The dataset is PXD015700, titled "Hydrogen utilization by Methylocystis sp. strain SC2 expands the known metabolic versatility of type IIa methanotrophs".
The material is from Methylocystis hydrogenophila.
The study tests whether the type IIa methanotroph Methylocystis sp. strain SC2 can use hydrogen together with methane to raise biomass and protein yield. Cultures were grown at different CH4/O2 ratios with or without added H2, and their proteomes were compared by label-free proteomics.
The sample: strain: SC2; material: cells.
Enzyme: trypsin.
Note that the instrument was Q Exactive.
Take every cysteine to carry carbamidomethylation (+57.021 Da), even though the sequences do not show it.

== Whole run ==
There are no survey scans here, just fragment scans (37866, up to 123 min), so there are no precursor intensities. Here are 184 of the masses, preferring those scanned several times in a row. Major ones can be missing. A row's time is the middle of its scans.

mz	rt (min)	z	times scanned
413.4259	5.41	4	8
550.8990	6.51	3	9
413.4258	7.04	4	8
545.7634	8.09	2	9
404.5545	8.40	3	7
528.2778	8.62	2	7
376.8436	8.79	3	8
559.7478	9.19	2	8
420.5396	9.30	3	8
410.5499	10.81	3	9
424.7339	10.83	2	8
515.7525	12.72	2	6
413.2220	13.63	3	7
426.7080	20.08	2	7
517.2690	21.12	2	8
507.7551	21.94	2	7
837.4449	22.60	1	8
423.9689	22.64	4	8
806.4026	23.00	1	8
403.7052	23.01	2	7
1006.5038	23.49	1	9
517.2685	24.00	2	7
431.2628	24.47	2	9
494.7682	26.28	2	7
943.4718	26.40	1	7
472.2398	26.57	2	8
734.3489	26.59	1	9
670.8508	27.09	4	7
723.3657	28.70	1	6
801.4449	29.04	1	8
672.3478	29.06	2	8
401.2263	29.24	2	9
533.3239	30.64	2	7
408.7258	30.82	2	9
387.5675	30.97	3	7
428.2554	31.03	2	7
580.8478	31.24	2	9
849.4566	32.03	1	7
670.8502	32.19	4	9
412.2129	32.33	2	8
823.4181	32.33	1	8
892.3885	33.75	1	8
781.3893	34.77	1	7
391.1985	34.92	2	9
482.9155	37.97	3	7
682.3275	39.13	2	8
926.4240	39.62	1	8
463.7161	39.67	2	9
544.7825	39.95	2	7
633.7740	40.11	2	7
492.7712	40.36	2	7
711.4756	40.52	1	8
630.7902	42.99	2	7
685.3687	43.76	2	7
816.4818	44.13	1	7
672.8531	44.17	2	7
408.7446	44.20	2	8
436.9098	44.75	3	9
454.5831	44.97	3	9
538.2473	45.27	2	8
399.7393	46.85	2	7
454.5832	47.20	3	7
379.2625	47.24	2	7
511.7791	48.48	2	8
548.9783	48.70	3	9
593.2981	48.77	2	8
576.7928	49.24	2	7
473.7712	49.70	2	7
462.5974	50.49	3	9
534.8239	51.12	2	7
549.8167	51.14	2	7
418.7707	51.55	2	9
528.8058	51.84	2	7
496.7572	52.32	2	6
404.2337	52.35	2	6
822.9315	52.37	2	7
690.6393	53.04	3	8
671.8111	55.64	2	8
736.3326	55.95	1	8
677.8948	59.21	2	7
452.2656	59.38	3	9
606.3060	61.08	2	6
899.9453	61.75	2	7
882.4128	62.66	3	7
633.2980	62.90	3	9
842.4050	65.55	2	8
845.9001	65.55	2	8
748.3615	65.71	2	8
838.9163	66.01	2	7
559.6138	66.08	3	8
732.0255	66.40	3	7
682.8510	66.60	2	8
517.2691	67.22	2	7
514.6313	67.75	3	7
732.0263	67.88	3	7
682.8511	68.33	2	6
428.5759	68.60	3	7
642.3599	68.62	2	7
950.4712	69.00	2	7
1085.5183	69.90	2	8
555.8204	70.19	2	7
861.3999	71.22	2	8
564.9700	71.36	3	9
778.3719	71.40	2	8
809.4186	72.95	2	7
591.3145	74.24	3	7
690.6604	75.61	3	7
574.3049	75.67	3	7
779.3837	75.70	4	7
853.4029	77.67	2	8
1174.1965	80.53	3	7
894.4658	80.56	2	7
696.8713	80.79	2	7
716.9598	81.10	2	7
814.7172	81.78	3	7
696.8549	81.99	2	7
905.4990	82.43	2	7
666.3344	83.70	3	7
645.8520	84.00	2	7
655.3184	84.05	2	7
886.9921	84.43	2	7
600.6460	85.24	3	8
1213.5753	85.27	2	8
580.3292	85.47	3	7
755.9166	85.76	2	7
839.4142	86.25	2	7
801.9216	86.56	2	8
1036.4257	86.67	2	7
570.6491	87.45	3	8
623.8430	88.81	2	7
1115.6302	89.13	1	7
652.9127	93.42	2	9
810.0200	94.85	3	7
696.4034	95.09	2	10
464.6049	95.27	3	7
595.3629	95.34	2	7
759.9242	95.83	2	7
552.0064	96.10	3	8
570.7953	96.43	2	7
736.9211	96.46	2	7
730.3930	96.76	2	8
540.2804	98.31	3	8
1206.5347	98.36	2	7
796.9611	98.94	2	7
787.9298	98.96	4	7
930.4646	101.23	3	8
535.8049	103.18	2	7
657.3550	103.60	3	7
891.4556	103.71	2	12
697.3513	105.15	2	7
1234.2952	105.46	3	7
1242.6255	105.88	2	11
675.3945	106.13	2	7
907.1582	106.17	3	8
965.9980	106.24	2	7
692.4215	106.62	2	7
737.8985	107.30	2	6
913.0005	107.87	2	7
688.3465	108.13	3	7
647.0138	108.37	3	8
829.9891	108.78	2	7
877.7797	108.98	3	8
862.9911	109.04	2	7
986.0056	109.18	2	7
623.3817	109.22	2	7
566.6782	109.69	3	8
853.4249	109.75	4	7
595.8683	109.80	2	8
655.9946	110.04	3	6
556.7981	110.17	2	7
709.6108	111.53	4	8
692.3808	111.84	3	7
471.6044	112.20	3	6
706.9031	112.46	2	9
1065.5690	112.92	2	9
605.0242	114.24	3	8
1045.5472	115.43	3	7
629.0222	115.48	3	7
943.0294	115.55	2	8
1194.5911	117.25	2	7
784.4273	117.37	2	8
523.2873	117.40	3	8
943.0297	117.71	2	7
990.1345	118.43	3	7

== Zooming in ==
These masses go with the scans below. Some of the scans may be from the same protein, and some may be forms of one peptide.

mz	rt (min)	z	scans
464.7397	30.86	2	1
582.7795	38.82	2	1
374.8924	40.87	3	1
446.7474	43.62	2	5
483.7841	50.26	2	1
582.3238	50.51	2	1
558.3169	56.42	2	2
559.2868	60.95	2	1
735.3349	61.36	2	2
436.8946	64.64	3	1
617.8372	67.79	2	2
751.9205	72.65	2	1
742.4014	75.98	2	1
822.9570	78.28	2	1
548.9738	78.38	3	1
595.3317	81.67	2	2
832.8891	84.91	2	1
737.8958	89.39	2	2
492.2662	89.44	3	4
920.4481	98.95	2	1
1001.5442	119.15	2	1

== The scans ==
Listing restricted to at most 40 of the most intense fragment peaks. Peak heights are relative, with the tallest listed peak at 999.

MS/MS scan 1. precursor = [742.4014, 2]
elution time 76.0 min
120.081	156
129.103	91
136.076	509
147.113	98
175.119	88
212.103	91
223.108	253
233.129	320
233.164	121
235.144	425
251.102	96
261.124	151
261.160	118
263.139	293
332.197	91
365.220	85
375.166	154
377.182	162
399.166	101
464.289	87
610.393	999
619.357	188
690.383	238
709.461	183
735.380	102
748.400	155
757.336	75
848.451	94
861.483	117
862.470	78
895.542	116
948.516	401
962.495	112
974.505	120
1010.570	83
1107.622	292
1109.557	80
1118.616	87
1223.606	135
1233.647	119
Annotation:
y1+ +K 147.113
y6+ 610.393
y7+ +V 709.461
y8+ +W 895.542
y9+ +D 1010.570
y10+ +P 1107.622
b2+ +YV 263.139
b3+ +N 377.182
y1-H2O+ 129.103
b6-H2O+ 757.336
a2+ 235.144
int. NP 212.103
int. VPPA 365.220
int. PDW 399.166
int. PPAVV 464.289
Y immonium 136.076
Call: YVNPDWVPPAVVK (high)
From: L,D-transpeptidase (EHO51_07100, A0A3G8M4E2, Methylocystis rosea)
Likely also present: SYDGLSLEPIYAR (2+), giving y1+ 175.119, b2+ 251.102, y5+ 619.357, y6+ 748.400, y7+ 861.483, y8+ 948.516, y10+ 1118.616, y11+ 1233.647

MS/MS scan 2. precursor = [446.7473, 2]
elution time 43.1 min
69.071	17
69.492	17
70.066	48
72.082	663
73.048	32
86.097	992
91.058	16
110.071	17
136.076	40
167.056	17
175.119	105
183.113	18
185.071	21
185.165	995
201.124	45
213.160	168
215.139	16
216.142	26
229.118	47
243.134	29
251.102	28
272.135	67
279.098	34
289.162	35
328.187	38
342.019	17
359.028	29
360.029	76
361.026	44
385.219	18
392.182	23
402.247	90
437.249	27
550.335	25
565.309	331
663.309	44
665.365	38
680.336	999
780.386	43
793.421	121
Annotation:
y1+ +R 175.119
y2+ +N 289.162
y3+ +L 402.247
y4+ +Y 565.309
y5+ +D 680.336
y6+ +I 793.421
b2+ +VI 213.160
b3+ +D 328.187
y2-NH3+ 272.135
y3-NH3+ 385.219
y5-NH3+ 663.309
a2+ 185.165
int. ID-CO 201.124
int. ID 229.118
int. DY-CO 251.102
int. DY 279.098
int. IDY 392.182
V immonium 72.082
L/I immonium 86.097
Y immonium 136.076
Call: VIDYLNR (high)
From: Bacterioferritin (bfr, A0A3G8M880, Methylocystis rosea)

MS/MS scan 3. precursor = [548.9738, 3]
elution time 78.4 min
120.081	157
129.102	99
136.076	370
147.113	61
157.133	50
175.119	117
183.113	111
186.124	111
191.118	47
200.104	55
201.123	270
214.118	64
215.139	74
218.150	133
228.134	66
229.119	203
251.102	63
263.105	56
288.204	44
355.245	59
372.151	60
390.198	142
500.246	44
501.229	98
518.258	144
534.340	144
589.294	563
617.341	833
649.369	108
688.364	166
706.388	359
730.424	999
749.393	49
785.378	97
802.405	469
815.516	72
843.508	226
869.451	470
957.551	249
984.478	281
Annotation:
y1+ +K 147.113
y2+ +A 218.150
y4+ +GD 390.198
y5+ +Q 518.258
y6+ +A 589.294
y7+ +V 688.364
y8+ +N 802.405
b3+ +RVV 355.245
b5+ +FD 617.341
b6+ +L 730.424
b7+ +I 843.508
b8+ +N 957.551
y1-H2O+ 129.102
y2-NH3+ 201.123
y5-H2O+ 500.246
y5-NH3+ 501.229
y8-NH3+ 785.378
b2-NH3++ 120.081
a7+ 815.516
int. NV-CO 186.124
int. AQ 200.104
int. NV 214.118
int. IN 228.134
int. FD 263.105
int. AQGD 372.151
Call: RVVFDLINVAQGDAK (high)
From: Septum site-determining protein MinD (minD, A0A3G8M882, Methylocystis rosea)
Likely also present: LDYGDFVLR (2+), giving y1+ 175.119, b2+ 229.119, y2+ 288.204, y4+ 534.340, y5+ 649.369, y6+ 706.388, y7+ 869.451, y8+ 984.478

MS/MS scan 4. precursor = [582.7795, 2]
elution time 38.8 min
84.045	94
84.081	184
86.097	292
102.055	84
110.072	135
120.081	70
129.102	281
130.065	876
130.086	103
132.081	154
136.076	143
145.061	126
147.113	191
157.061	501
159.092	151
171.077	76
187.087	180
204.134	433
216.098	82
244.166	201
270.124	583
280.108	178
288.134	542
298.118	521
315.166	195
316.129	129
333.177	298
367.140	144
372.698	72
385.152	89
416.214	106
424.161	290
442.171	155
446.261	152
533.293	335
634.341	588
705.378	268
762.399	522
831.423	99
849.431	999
Annotation:
y1+ +K 147.113
y2+ +G 204.134
y3+ +E 333.177
y4+ +I 446.261
y5+ +S 533.293
y6+ +T 634.341
y7+ +A 705.378
y8+ +G 762.399
y9+ +S 849.431
b2+ +EW 316.129
y1-H2O+ 129.102
y1-NH3+ 130.086
y3-H2O+ 315.166
y8-H2O++ 372.698
y9-H2O+ 831.423
y9-H2O++ 416.214
b2-H2O+ 298.118
b3-H2O+ 385.152
b4-H2O+ 442.171
a1+ 102.055
a2+ 288.134
int. SG 145.061
int. SGA 216.098
E-H2O immonium 84.045
K-NH3 immonium 84.081
L/I immonium 86.097
W immonium 159.092
Call: EWSGATSIEGK (high)
From: L,D-transpeptidase (EHO51_07100, A0A3G8M4E2, Methylocystis rosea)

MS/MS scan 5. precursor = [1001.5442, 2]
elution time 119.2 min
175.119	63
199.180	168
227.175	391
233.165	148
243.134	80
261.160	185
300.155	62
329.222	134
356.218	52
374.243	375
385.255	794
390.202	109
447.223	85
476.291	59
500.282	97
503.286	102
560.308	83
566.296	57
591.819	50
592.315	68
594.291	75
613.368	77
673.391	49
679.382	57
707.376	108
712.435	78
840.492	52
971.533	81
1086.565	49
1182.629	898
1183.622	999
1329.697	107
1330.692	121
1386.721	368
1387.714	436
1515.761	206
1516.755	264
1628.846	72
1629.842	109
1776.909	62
Annotation:
y1+ +R 175.119
y3+ +PL 385.255
y4+ +D 500.282
y5+ +L 613.368
y6+ +V 712.435
y7+ +Q 840.492
y8+ +M 971.533
y10+ +PN 1182.629
y10++ 591.819
y11+ +F 1329.697
y12+ +G 1386.721
y13+ +E 1515.761
y14+ +L 1628.846
b2+ +IL 227.175
b3+ +F 374.243
b6+ +LEG 673.391
a2+ 199.180
int. LF-CO 233.165
int. LE 243.134
int. LF 261.160
int. LEG 300.155
int. FLE 390.202
int. FLEG 447.223
int. LFLE 503.286
y10++ iso1 592.315
y11+ iso1 1330.692
y12+ iso1 1387.714
y13+ iso1 1516.755
y14+ iso1 1629.842
Call: ILFLEGFPNMQVLDPLR (high)
From: Bacterioferritin (bfr, A0A3G8M880, Methylocystis rosea)

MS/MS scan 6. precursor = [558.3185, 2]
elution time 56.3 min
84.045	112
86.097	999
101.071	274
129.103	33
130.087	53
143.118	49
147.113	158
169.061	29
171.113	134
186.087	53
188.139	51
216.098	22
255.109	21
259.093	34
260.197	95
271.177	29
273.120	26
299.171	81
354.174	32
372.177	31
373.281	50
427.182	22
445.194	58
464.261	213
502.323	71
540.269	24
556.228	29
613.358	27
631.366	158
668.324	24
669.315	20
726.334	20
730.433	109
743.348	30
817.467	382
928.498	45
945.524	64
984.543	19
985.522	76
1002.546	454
Annotation: none
Call: none found

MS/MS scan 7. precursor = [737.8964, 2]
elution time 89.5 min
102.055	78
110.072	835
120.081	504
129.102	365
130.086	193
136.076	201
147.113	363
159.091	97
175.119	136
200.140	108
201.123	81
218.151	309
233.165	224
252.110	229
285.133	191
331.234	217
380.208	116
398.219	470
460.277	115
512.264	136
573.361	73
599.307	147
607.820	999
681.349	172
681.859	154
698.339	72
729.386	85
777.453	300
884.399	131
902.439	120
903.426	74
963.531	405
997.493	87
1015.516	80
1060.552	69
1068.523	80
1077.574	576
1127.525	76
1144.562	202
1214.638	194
Annotation:
y1+ +K 147.113
y2+ +A 218.151
y3+ +L 331.234
y4+ +E 460.277
y5+ +L 573.361
y7+ +GF 777.453
y8+ +W 963.531
y9+ +N 1077.574
y10+ +H 1214.638
y10++ 607.820
y11++ +F 681.349
b3+ +IFH 398.219
b4+ +N 512.264
b5+ +W 698.339
b7+ +GF 902.439
b8+ +L 1015.516
b9+ +E 1144.562
y1-H2O+ 129.102
y1-NH3+ 130.086
y2-H2O+ 200.140
y2-NH3+ 201.123
y9-NH3+ 1060.552
y10-NH3++ 599.307
b3-H2O+ 380.208
b9-NH3+ 1127.525
a2+ 233.165
p-NH3++ 729.386
int. HN 252.110
int. FH 285.133
E immonium 102.055
H immonium 110.072
F immonium 120.081
W immonium 159.091
Call: IFHNWGFLELAK (high)
From: Bacterioferritin (bfr, A0A3G8M880, Methylocystis rosea)

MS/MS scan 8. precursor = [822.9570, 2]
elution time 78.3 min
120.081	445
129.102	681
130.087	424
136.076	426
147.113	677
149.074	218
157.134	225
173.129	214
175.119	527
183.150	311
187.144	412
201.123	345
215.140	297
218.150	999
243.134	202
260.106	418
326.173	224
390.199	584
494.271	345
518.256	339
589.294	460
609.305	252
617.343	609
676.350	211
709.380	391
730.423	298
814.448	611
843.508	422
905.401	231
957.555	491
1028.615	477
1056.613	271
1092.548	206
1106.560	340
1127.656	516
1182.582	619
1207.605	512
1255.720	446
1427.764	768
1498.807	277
Same neutral mass as scan 3, in a different charge state and at about the same time. Shared peaks include scan 3's b6+, b7+, b8+, y1+, y2+, y4+, y5+ and y6+.
Annotation:
y1+ +K 147.113
y2+ +A 218.150
y4+ +GD 390.199
y5+ +Q 518.256
y6+ +A 589.294
b5+ 617.343
b6+ +L 730.423
b7+ +I 843.508
b8+ +N 957.555
b9+ +V 1056.613
b10+ +A 1127.656
b11+ +Q 1255.720
b13+ +GD 1427.764
b14+ +A 1498.807
y1-H2O+ 129.102
y1-NH3+ 130.087
y2-NH3+ 201.123
p-NH3++ 814.448
F immonium 120.081
Call: RVVFDLINVAQGDAK (high)
From: Septum site-determining protein MinD (minD, A0A3G8M882, Methylocystis rosea)

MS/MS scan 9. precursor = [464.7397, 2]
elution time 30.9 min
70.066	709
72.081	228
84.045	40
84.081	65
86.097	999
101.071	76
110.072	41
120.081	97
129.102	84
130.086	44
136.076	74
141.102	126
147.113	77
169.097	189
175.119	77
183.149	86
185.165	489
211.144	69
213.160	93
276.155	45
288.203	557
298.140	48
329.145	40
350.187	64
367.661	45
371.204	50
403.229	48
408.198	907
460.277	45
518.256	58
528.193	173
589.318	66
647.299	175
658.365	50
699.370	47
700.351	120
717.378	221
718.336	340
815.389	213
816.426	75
Annotation: none
Call: no confident match

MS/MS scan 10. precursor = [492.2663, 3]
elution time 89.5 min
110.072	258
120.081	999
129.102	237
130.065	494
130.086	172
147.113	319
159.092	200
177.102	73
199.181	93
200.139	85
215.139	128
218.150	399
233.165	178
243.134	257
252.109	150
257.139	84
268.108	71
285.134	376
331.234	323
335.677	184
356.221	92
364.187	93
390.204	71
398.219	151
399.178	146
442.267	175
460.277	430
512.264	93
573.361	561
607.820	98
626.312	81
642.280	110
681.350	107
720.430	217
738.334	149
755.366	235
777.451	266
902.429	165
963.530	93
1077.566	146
Same neutral mass as scan 7, in a different charge state and at about the same time. Recurring here: scan 7's y3+, y4+, y5+, y7+, y8+, y9+, y10++ and y11++.
Annotation:
y1+ +K 147.113
y2+ +A 218.150
y3+ +L 331.234
y4+ +E 460.277
y5+ +L 573.361
y6+ +F 720.430
y7+ +G 777.451
y8+ +W 963.530
y9+ +N 1077.566
y10++ +H 607.820
y11++ +F 681.350
b3+ +IFH 398.219
b4+ +N 512.264
b6+ +WG 755.366
b7+ +F 902.429
y1-H2O+ 129.102
y1-NH3+ 130.086
y2-H2O+ 200.139
y4-H2O+ 442.267
b6-NH3+ 738.334
a2+ 233.165
int. LE-CO 215.139
int. LE 243.134
int. HN 252.109
int. FH-CO 257.139
int. FH 285.134
int. LEL 356.221
int. FLE 390.204
int. FHN 399.178
H immonium 110.072
F immonium 120.081
W immonium 159.092
Call: IFHNWGFLELAK (high)
From: Bacterioferritin (bfr, A0A3G8M880, Methylocystis rosea)

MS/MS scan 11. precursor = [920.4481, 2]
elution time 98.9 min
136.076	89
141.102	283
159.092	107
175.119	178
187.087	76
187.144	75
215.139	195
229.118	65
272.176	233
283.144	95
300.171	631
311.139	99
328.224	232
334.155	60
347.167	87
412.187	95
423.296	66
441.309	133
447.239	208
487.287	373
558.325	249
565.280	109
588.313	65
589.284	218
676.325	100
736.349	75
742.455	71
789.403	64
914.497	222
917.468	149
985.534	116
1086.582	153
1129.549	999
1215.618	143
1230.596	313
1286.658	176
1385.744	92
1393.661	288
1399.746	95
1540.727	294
Annotation:
y1+ +R 175.119
y3+ +GD 347.167
y6+ +SLE 676.325
y7+ +L 789.403
y8+ +Q 917.468
y10+ +PD 1129.549
y10++ 565.280
y11+ +T 1230.596
y12+ +Y 1393.661
y13+ +F 1540.727
b2+ +LW 300.171
b3+ +F 447.239
a2+ 272.176
int. FY-CO 283.144
int. FY 311.139
int. WF 334.155
int. FYT 412.187
Y immonium 136.076
W immonium 159.092
Call: LWFYTPDQLSLEGDR (high)
From: Glutathione synthetase (gshB, A0A3G8M283, Methylocystis rosea)
Likely also present: TILLLAETAGDAIAPATAK (2+), giving b2+ 215.139, b3+ 328.224, b4+ 441.309, y5+ 487.287, y6+ 558.325, y10+ 914.497, y11+ 985.534, y12+ 1086.582, y13+ 1215.618, y14+ 1286.658, y15+ 1399.746

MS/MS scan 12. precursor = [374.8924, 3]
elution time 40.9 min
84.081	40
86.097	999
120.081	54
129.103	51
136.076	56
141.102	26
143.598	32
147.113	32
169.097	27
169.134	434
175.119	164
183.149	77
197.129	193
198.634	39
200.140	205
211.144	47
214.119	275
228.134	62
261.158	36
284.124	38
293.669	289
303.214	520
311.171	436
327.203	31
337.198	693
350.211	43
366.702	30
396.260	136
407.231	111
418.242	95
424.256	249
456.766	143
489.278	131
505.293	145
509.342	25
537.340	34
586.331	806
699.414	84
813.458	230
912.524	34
Annotation:
y1+ +R 175.119
y2+ +K 303.214
y3+ +D 418.242
y4+ +A 489.278
y5+ +P 586.331
y5++ 293.669
y6+ +I 699.414
y6++ 350.211
y7+ +N 813.458
y7++ 407.231
y8+ +V 912.524
y8++ 456.766
y9++ +P 505.293
y9+++ 337.198
b2+ +LP 211.144
b4+ +VN 424.256
b5+ +I 537.340
y2-NH3++ 143.598
a2+ 183.149
a4+ 396.260
a5+ 509.342
int. PA-CO 141.102
int. PA 169.097
int. PV-CO 169.134
int. PV 197.129
int. NI-CO 200.140
int. VN 214.119
int. NI 228.134
int. PAD 284.124
int. PVN 311.171
int. VNI 327.203
K-NH3 immonium 84.081
L/I immonium 86.097
Call: LPVNIPADKR (high)
From: Septum site-determining protein MinD (minD, A0A3G8M882, Methylocystis rosea)

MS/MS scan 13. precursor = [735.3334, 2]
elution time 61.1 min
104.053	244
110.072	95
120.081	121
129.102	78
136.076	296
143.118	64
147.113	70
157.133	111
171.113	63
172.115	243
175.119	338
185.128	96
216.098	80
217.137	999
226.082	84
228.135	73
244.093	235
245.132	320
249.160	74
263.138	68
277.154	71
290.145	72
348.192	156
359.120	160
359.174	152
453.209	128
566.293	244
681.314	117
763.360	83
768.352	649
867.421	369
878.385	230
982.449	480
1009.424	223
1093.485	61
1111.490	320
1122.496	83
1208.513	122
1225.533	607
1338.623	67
Annotation:
y1+ +R 175.119
y2+ +D 290.145
y3+ +Y 453.209
y4+ +L 566.293
y5+ +D 681.314
y6+ +S 768.352
y7+ +V 867.421
y8+ +D 982.449
y9+ +E 1111.490
y10+ +N 1225.533
y11+ +L 1338.623
b2+ +ML 245.132
b3+ +N 359.174
y9-H2O+ 1093.485
y10-NH3+ 1208.513
a2+ 217.137
int. NE-CO 216.098
int. NE-H2O 226.082
int. LN 228.135
int. NE 244.093
int. LY-CO 249.160
int. LY 277.154
int. NED 359.120
M immonium 104.053
Y immonium 136.076
Call: MLNEDVSDLYDR (high)
From: L,D-transpeptidase (EHO51_07100, A0A3G8M4E2, Methylocystis rosea)

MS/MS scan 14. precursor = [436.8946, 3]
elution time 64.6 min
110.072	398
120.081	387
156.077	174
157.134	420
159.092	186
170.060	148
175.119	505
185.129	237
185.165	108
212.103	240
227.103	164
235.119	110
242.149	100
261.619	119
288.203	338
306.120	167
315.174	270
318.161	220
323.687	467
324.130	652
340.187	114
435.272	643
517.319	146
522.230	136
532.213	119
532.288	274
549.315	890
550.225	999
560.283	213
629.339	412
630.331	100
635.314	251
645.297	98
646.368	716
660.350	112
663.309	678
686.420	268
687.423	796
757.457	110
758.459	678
Annotation:
y1+ +R 175.119
y2+ +I 288.203
y3+ +F 435.272
y4+ +N 549.315
y5+ +P 646.368
y5++ 323.687
b3+ +ADH 324.130
b5+ +PE 550.225
b6+ +L 663.309
y4-NH3+ 532.288
y5-NH3+ 629.339
y5-NH3++ 315.174
b3-H2O+ 306.120
b5-H2O+ 532.213
b6-H2O+ 645.297
a5+ 522.230
a6+ 635.314
int. PN 212.103
int. PE 227.103
int. HP 235.119
int. PEL 340.187
H immonium 110.072
F immonium 120.081
Call: ADHPELPNFIR (high)
From: L,D-transpeptidase (EHO51_07100, A0A3G8M4E2, Methylocystis rosea)

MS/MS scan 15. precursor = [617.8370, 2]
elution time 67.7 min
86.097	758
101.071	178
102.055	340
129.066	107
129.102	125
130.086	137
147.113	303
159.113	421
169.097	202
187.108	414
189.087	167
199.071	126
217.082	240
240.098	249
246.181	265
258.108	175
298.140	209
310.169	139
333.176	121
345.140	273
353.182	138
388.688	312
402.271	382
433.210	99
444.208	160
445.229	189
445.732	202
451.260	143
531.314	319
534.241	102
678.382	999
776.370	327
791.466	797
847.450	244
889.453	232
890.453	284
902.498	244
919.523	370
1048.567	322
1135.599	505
Annotation:
y1+ +K 147.113
y2+ +V 246.181
y4+ +GV 402.271
y5+ +E 531.314
y6+ +F 678.382
y7+ +L 791.466
y8+ +Q 919.523
y9+ +E 1048.567
y10+ +S 1135.599
b2+ +VS 187.108
b4+ +EQ 444.208
y1-H2O+ 129.102
y1-NH3+ 130.086
y8-NH3+ 902.498
y8-H2O++ 451.260
b2-H2O+ 169.097
b3-H2O+ 298.140
a2+ 159.113
int. SE-CO 189.087
int. SE-H2O 199.071
int. SE 217.082
int. EQ-H2O 240.098
int. EQ 258.108
int. SEQ 345.140
int. FEGV 433.210
L/I immonium 86.097
Q immonium 101.071
E immonium 102.055
Call: VSEQLFEGVVK (high)
From: Bacterioferritin (bfr, A0A3G8M880, Methylocystis rosea)

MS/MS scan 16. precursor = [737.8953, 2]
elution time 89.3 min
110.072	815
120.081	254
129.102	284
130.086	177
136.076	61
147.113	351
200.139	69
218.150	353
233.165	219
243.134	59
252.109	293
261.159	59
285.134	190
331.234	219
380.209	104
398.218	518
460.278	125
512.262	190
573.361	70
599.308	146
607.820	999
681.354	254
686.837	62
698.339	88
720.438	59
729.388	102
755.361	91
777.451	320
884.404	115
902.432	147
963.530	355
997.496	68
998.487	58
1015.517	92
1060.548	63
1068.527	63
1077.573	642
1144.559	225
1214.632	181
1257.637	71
Same neutral mass as scan 10, at another charge and at about the same time. Shared peaks include scan 10's y3+, y4+, y5+, y7+, y8+, y9+, y10++ and y11++.
Annotation:
y1+ +K 147.113
y2+ +A 218.150
y3+ +L 331.234
y4+ +E 460.278
y5+ +L 573.361
y7+ +GF 777.451
y8+ +W 963.530
y9+ +N 1077.573
y10+ +H 1214.632
y10++ 607.820
y11++ +F 681.354
b2+ +IF 261.159
b3+ +H 398.218
b4+ +N 512.262
b5+ +W 698.339
b6+ +G 755.361
b7+ +F 902.432
b8+ +L 1015.517
b9+ +E 1144.559
b10+ +L 1257.637
y1-H2O+ 129.102
y1-NH3+ 130.086
y2-H2O+ 200.139
y9-NH3+ 1060.548
y10-NH3++ 599.308
b3-H2O+ 380.209
b8-H2O+ 997.496
b8-NH3+ 998.487
a2+ 233.165
p-NH3++ 729.388
int. LE 243.134
int. HN 252.109
int. FH 285.134
H immonium 110.072
F immonium 120.081
Call: IFHNWGFLELAK (high)
From: Bacterioferritin (bfr, A0A3G8M880, Methylocystis rosea)

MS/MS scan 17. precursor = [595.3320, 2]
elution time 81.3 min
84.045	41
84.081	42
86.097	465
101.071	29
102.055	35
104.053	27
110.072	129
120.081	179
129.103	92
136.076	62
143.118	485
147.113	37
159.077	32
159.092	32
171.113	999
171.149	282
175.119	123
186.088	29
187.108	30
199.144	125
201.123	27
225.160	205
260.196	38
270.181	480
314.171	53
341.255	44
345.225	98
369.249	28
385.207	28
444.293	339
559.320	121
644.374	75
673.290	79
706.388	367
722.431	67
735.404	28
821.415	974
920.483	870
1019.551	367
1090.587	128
Annotation:
y1+ +R 175.119
y3+ +GL 345.225
y4+ +V 444.293
y5+ +D 559.320
y6+ +F 706.388
y7+ +D 821.415
y8+ +V 920.483
y9+ +V 1019.551
y10+ +A 1090.587
b2+ +VA 171.113
b3+ +V 270.181
b4+ +V 369.249
a2+ 143.118
a4+ 341.255
int. VV-CO 171.149
int. VV 199.144
int. VVD 314.171
int. AVVD 385.207
L/I immonium 86.097
F immonium 120.081
Call: VAVVDFDVGLR (high)
From: Septum site-determining protein MinD (minD, A0A3G8M882, Methylocystis rosea)

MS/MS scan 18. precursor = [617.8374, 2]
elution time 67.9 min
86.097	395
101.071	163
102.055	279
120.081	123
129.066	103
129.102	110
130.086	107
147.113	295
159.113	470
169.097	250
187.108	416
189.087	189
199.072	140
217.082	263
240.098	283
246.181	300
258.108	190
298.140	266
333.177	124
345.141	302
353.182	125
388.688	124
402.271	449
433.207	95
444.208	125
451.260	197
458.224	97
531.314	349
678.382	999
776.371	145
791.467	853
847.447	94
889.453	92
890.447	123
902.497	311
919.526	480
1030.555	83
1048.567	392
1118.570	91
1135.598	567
Same precursor as scan 15 and at about the same time. Recurring here: that scan's y2+, y4+, y5+, y6+, y7+, y8+, y9+ and y10+.
Annotation:
y1+ +K 147.113
y2+ +V 246.181
y4+ +GV 402.271
y5+ +E 531.314
y6+ +F 678.382
y7+ +L 791.467
y8+ +Q 919.526
y9+ +E 1048.567
y10+ +S 1135.598
b2+ +VS 187.108
b4+ +EQ 444.208
y1-H2O+ 129.102
y1-NH3+ 130.086
y8-NH3+ 902.497
y8-H2O++ 451.260
y9-H2O+ 1030.555
y10-NH3+ 1118.570
b2-H2O+ 169.097
b3-H2O+ 298.140
a2+ 159.113
int. SE-CO 189.087
int. SE-H2O 199.072
int. SE 217.082
int. EQ-H2O 240.098
int. EQ 258.108
int. SEQ 345.141
int. FEGV 433.207
int. SEQL 458.224
L/I immonium 86.097
Q immonium 101.071
E immonium 102.055
F immonium 120.081
Call: VSEQLFEGVVK (high)
From: Bacterioferritin (bfr, A0A3G8M880, Methylocystis rosea)

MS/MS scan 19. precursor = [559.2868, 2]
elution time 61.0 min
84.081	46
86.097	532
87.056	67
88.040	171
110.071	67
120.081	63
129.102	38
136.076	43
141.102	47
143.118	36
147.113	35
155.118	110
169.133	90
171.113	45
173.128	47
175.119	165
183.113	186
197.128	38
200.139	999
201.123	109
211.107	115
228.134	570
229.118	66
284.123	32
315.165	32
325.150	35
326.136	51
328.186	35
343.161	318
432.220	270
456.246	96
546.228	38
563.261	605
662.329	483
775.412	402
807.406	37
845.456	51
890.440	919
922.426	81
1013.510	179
Annotation:
y1+ +R 175.119
y4+ +GAE 432.220
y5+ +M 563.261
y6+ +V 662.329
y7+ +L 775.412
y8+ +D 890.440
b2+ +NL 228.134
b3+ +D 343.161
b4+ +L 456.246
b2-NH3+ 211.107
b3-H2O+ 325.150
b3-NH3+ 326.136
a1+ 87.056
a2+ 200.139
a3+ 315.165
int. LD-CO 201.123
int. LD 229.118
int. DLV 328.186
L/I immonium 86.097
D immonium 88.040
Call: NLDLVMGAER (high)
From: Septum site-determining protein MinD (minD, A0A3G8M882, Methylocystis rosea)

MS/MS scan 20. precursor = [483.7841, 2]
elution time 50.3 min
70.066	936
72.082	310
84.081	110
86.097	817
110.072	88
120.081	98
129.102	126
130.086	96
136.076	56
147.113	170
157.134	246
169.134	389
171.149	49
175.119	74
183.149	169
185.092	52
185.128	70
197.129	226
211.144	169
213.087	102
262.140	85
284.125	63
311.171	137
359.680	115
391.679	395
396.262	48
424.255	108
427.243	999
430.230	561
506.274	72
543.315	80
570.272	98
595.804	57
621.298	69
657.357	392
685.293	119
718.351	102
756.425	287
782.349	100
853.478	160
Relative to scan 12, the neutral mass is about 156.10 Da lighter. The peaks in common include that scan's b2+ and b4+. Shifted by that mass: scan 12's y2+ to 147.113 (y1+ here), y3+ to 262.140 (y2+ here), y5+ to 430.230 (y4+ here), y6+ to 543.315 (y5+ here), y7+ to 657.357 (y6+ here).
Annotation:
y1+ +K 147.113
y2+ +D 262.140
y4+ +PA 430.230
y5+ +I 543.315
y6+ +N 657.357
y7+ +V 756.425
y8+ +P 853.478
y8++ 427.243
b2+ +LP 211.144
b4+ +VN 424.255
y1-H2O+ 129.102
y1-NH3+ 130.086
a2+ 183.149
a4+ 396.262
int. PV-CO 169.134
int. PV 197.129
int. PAD 284.125
int. PVN 311.171
P immonium 70.066
V immonium 72.082
K-NH3 immonium 84.081
L/I immonium 86.097
Call: LPVNIPADK (high)
From: Septum site-determining protein MinD (minD, A0A3G8M882, Methylocystis rosea)

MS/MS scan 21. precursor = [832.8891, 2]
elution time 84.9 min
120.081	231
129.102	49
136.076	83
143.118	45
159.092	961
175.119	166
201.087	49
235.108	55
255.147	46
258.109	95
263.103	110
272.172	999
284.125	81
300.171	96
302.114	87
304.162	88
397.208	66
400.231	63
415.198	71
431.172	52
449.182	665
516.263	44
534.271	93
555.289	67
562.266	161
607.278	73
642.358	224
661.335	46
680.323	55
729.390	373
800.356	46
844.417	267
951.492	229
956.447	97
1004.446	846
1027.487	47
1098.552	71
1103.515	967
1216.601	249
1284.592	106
Annotation:
y1+ +R 175.119
y2+ +E 304.162
y6+ 642.358
y7+ +S 729.390
y8+ +D 844.417
y9+ +C 1004.446
y10+ +V 1103.515
y11+ +I 1216.601
b2+ +FD 263.103
b3+ +W 449.182
b4+ +I 562.266
b5+ +V 661.335
b3-H2O+ 431.172
a2+ 235.108
a4+ 534.271
int. WI 300.171
int. DW 302.114
int. DWI 415.198
F immonium 120.081
W immonium 159.092
Call: FDWIVCDSPAGIER (high)
From: Septum site-determining protein MinD (minD, A0A3G8M882, Methylocystis rosea)

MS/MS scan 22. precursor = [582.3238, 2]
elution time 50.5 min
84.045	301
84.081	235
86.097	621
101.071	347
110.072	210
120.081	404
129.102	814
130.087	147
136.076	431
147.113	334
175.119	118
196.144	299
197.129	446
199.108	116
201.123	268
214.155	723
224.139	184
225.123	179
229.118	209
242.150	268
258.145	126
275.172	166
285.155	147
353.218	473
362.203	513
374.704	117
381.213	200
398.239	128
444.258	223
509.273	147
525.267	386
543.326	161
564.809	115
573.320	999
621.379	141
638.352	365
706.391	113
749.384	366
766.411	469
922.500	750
Annotation:
y1+ +K 147.113
y2+ +Q 275.172
y3+ +S 362.203
y4+ +Y 525.267
y5+ +L 638.352
y6+ +Q 766.411
y8+ +GV 922.500
b2+ +QL 242.150
b4+ +GV 398.239
y1-H2O+ 129.102
y1-NH3+ 130.087
y2-NH3+ 258.145
y6-NH3+ 749.384
y6-H2O++ 374.704
b2-H2O+ 224.139
b2-NH3+ 225.123
b4-NH3+ 381.213
b5-NH3+ 509.273
a1+ 101.071
a2+ 214.155
p-H2O++ 573.320
int. GVQ 285.155
Q-NH3 immonium 84.045
K-NH3 immonium 84.081
L/I immonium 86.097
Y immonium 136.076
Call: QLGVQLYSQK (high)
From: Bacterioferritin (bfr, A0A3G8M880, Methylocystis rosea)

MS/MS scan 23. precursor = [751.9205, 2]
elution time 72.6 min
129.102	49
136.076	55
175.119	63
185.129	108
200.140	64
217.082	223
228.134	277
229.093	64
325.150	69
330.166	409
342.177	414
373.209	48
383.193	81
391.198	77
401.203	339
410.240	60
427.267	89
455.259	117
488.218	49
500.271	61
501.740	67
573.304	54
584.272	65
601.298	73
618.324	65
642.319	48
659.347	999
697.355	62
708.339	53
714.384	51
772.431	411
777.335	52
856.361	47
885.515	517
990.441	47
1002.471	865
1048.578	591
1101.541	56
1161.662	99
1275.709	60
Annotation:
y1+ +R 175.119
y6+ 659.347
y7+ +L 772.431
y8+ +L 885.515
y9+ +Y 1048.578
y10+ +L 1161.662
y11+ +N 1275.709
b2+ +LN 228.134
b3+ +N 342.177
b4+ +L 455.259
b5+ +Y 618.324
y6-NH3+ 642.319
b3-NH3+ 325.150
b5-NH3+ 601.298
b6-NH3+ 714.384
a2+ 200.140
a4+ 427.267
int. NN 229.093
int. NLY 391.198
Y immonium 136.076
Call: LNNLYLLPASQTR (high)
From: Septum site-determining protein MinD (minD, A0A3G8M882, Methylocystis rosea)

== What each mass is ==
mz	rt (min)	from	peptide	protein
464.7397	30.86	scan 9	no label	-
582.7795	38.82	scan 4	EWSGATSIEGK	L,D-transpeptidase (A0A3G8M4E2)
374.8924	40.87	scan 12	LPVNIPADKR	minD
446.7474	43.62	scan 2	VIDYLNR	bfr
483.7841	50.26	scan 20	LPVNIPADK	minD
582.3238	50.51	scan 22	QLGVQLYSQK	bfr
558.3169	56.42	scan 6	no label	-
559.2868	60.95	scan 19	NLDLVMGAER	minD
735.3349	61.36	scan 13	MLNEDVSDLYDR	L,D-transpeptidase (A0A3G8M4E2)
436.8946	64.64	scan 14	ADHPELPNFIR	L,D-transpeptidase (A0A3G8M4E2)
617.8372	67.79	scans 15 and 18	VSEQLFEGVVK	bfr
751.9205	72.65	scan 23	LNNLYLLPASQTR	minD
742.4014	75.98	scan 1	YVNPDWVPPAVVK	L,D-transpeptidase (A0A3G8M4E2)
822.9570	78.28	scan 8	RVVFDLINVAQGDAK	minD
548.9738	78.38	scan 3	RVVFDLINVAQGDAK	minD
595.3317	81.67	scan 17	VAVVDFDVGLR	minD
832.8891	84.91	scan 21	FDWIVCDSPAGIER	minD
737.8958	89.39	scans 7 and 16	IFHNWGFLELAK	bfr
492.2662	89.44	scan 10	IFHNWGFLELAK	bfr
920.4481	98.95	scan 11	LWFYTPDQLSLEGDR	gshB
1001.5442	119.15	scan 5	ILFLEGFPNMQVLDPLR	bfr

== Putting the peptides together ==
- Scans 1, 4, 13 and 14: 4 peptides of L,D-transpeptidase (EHO51_07100, A0A3G8M4E2, Methylocystis rosea). These scans cover residues 64-98 and 142-153 of its 164 residues.
- Scans 2, 5, 7, 10, 15, 16, 18 and 22: 5 peptides of Bacterioferritin (bfr, A0A3G8M880, Methylocystis rosea). These scans cover residues 7-13, 31-42, 62-78, 115-125 and 143-152 of its 160 residues.
- Scans 3, 8, 12, 17, 19, 20, 21 and 23: 7 peptides of Septum site-determining protein MinD (minD, A0A3G8M882, Methylocystis rosea). These scans cover residues 34-69, 80-92, 113-126 and 250-259 of its 271 residues.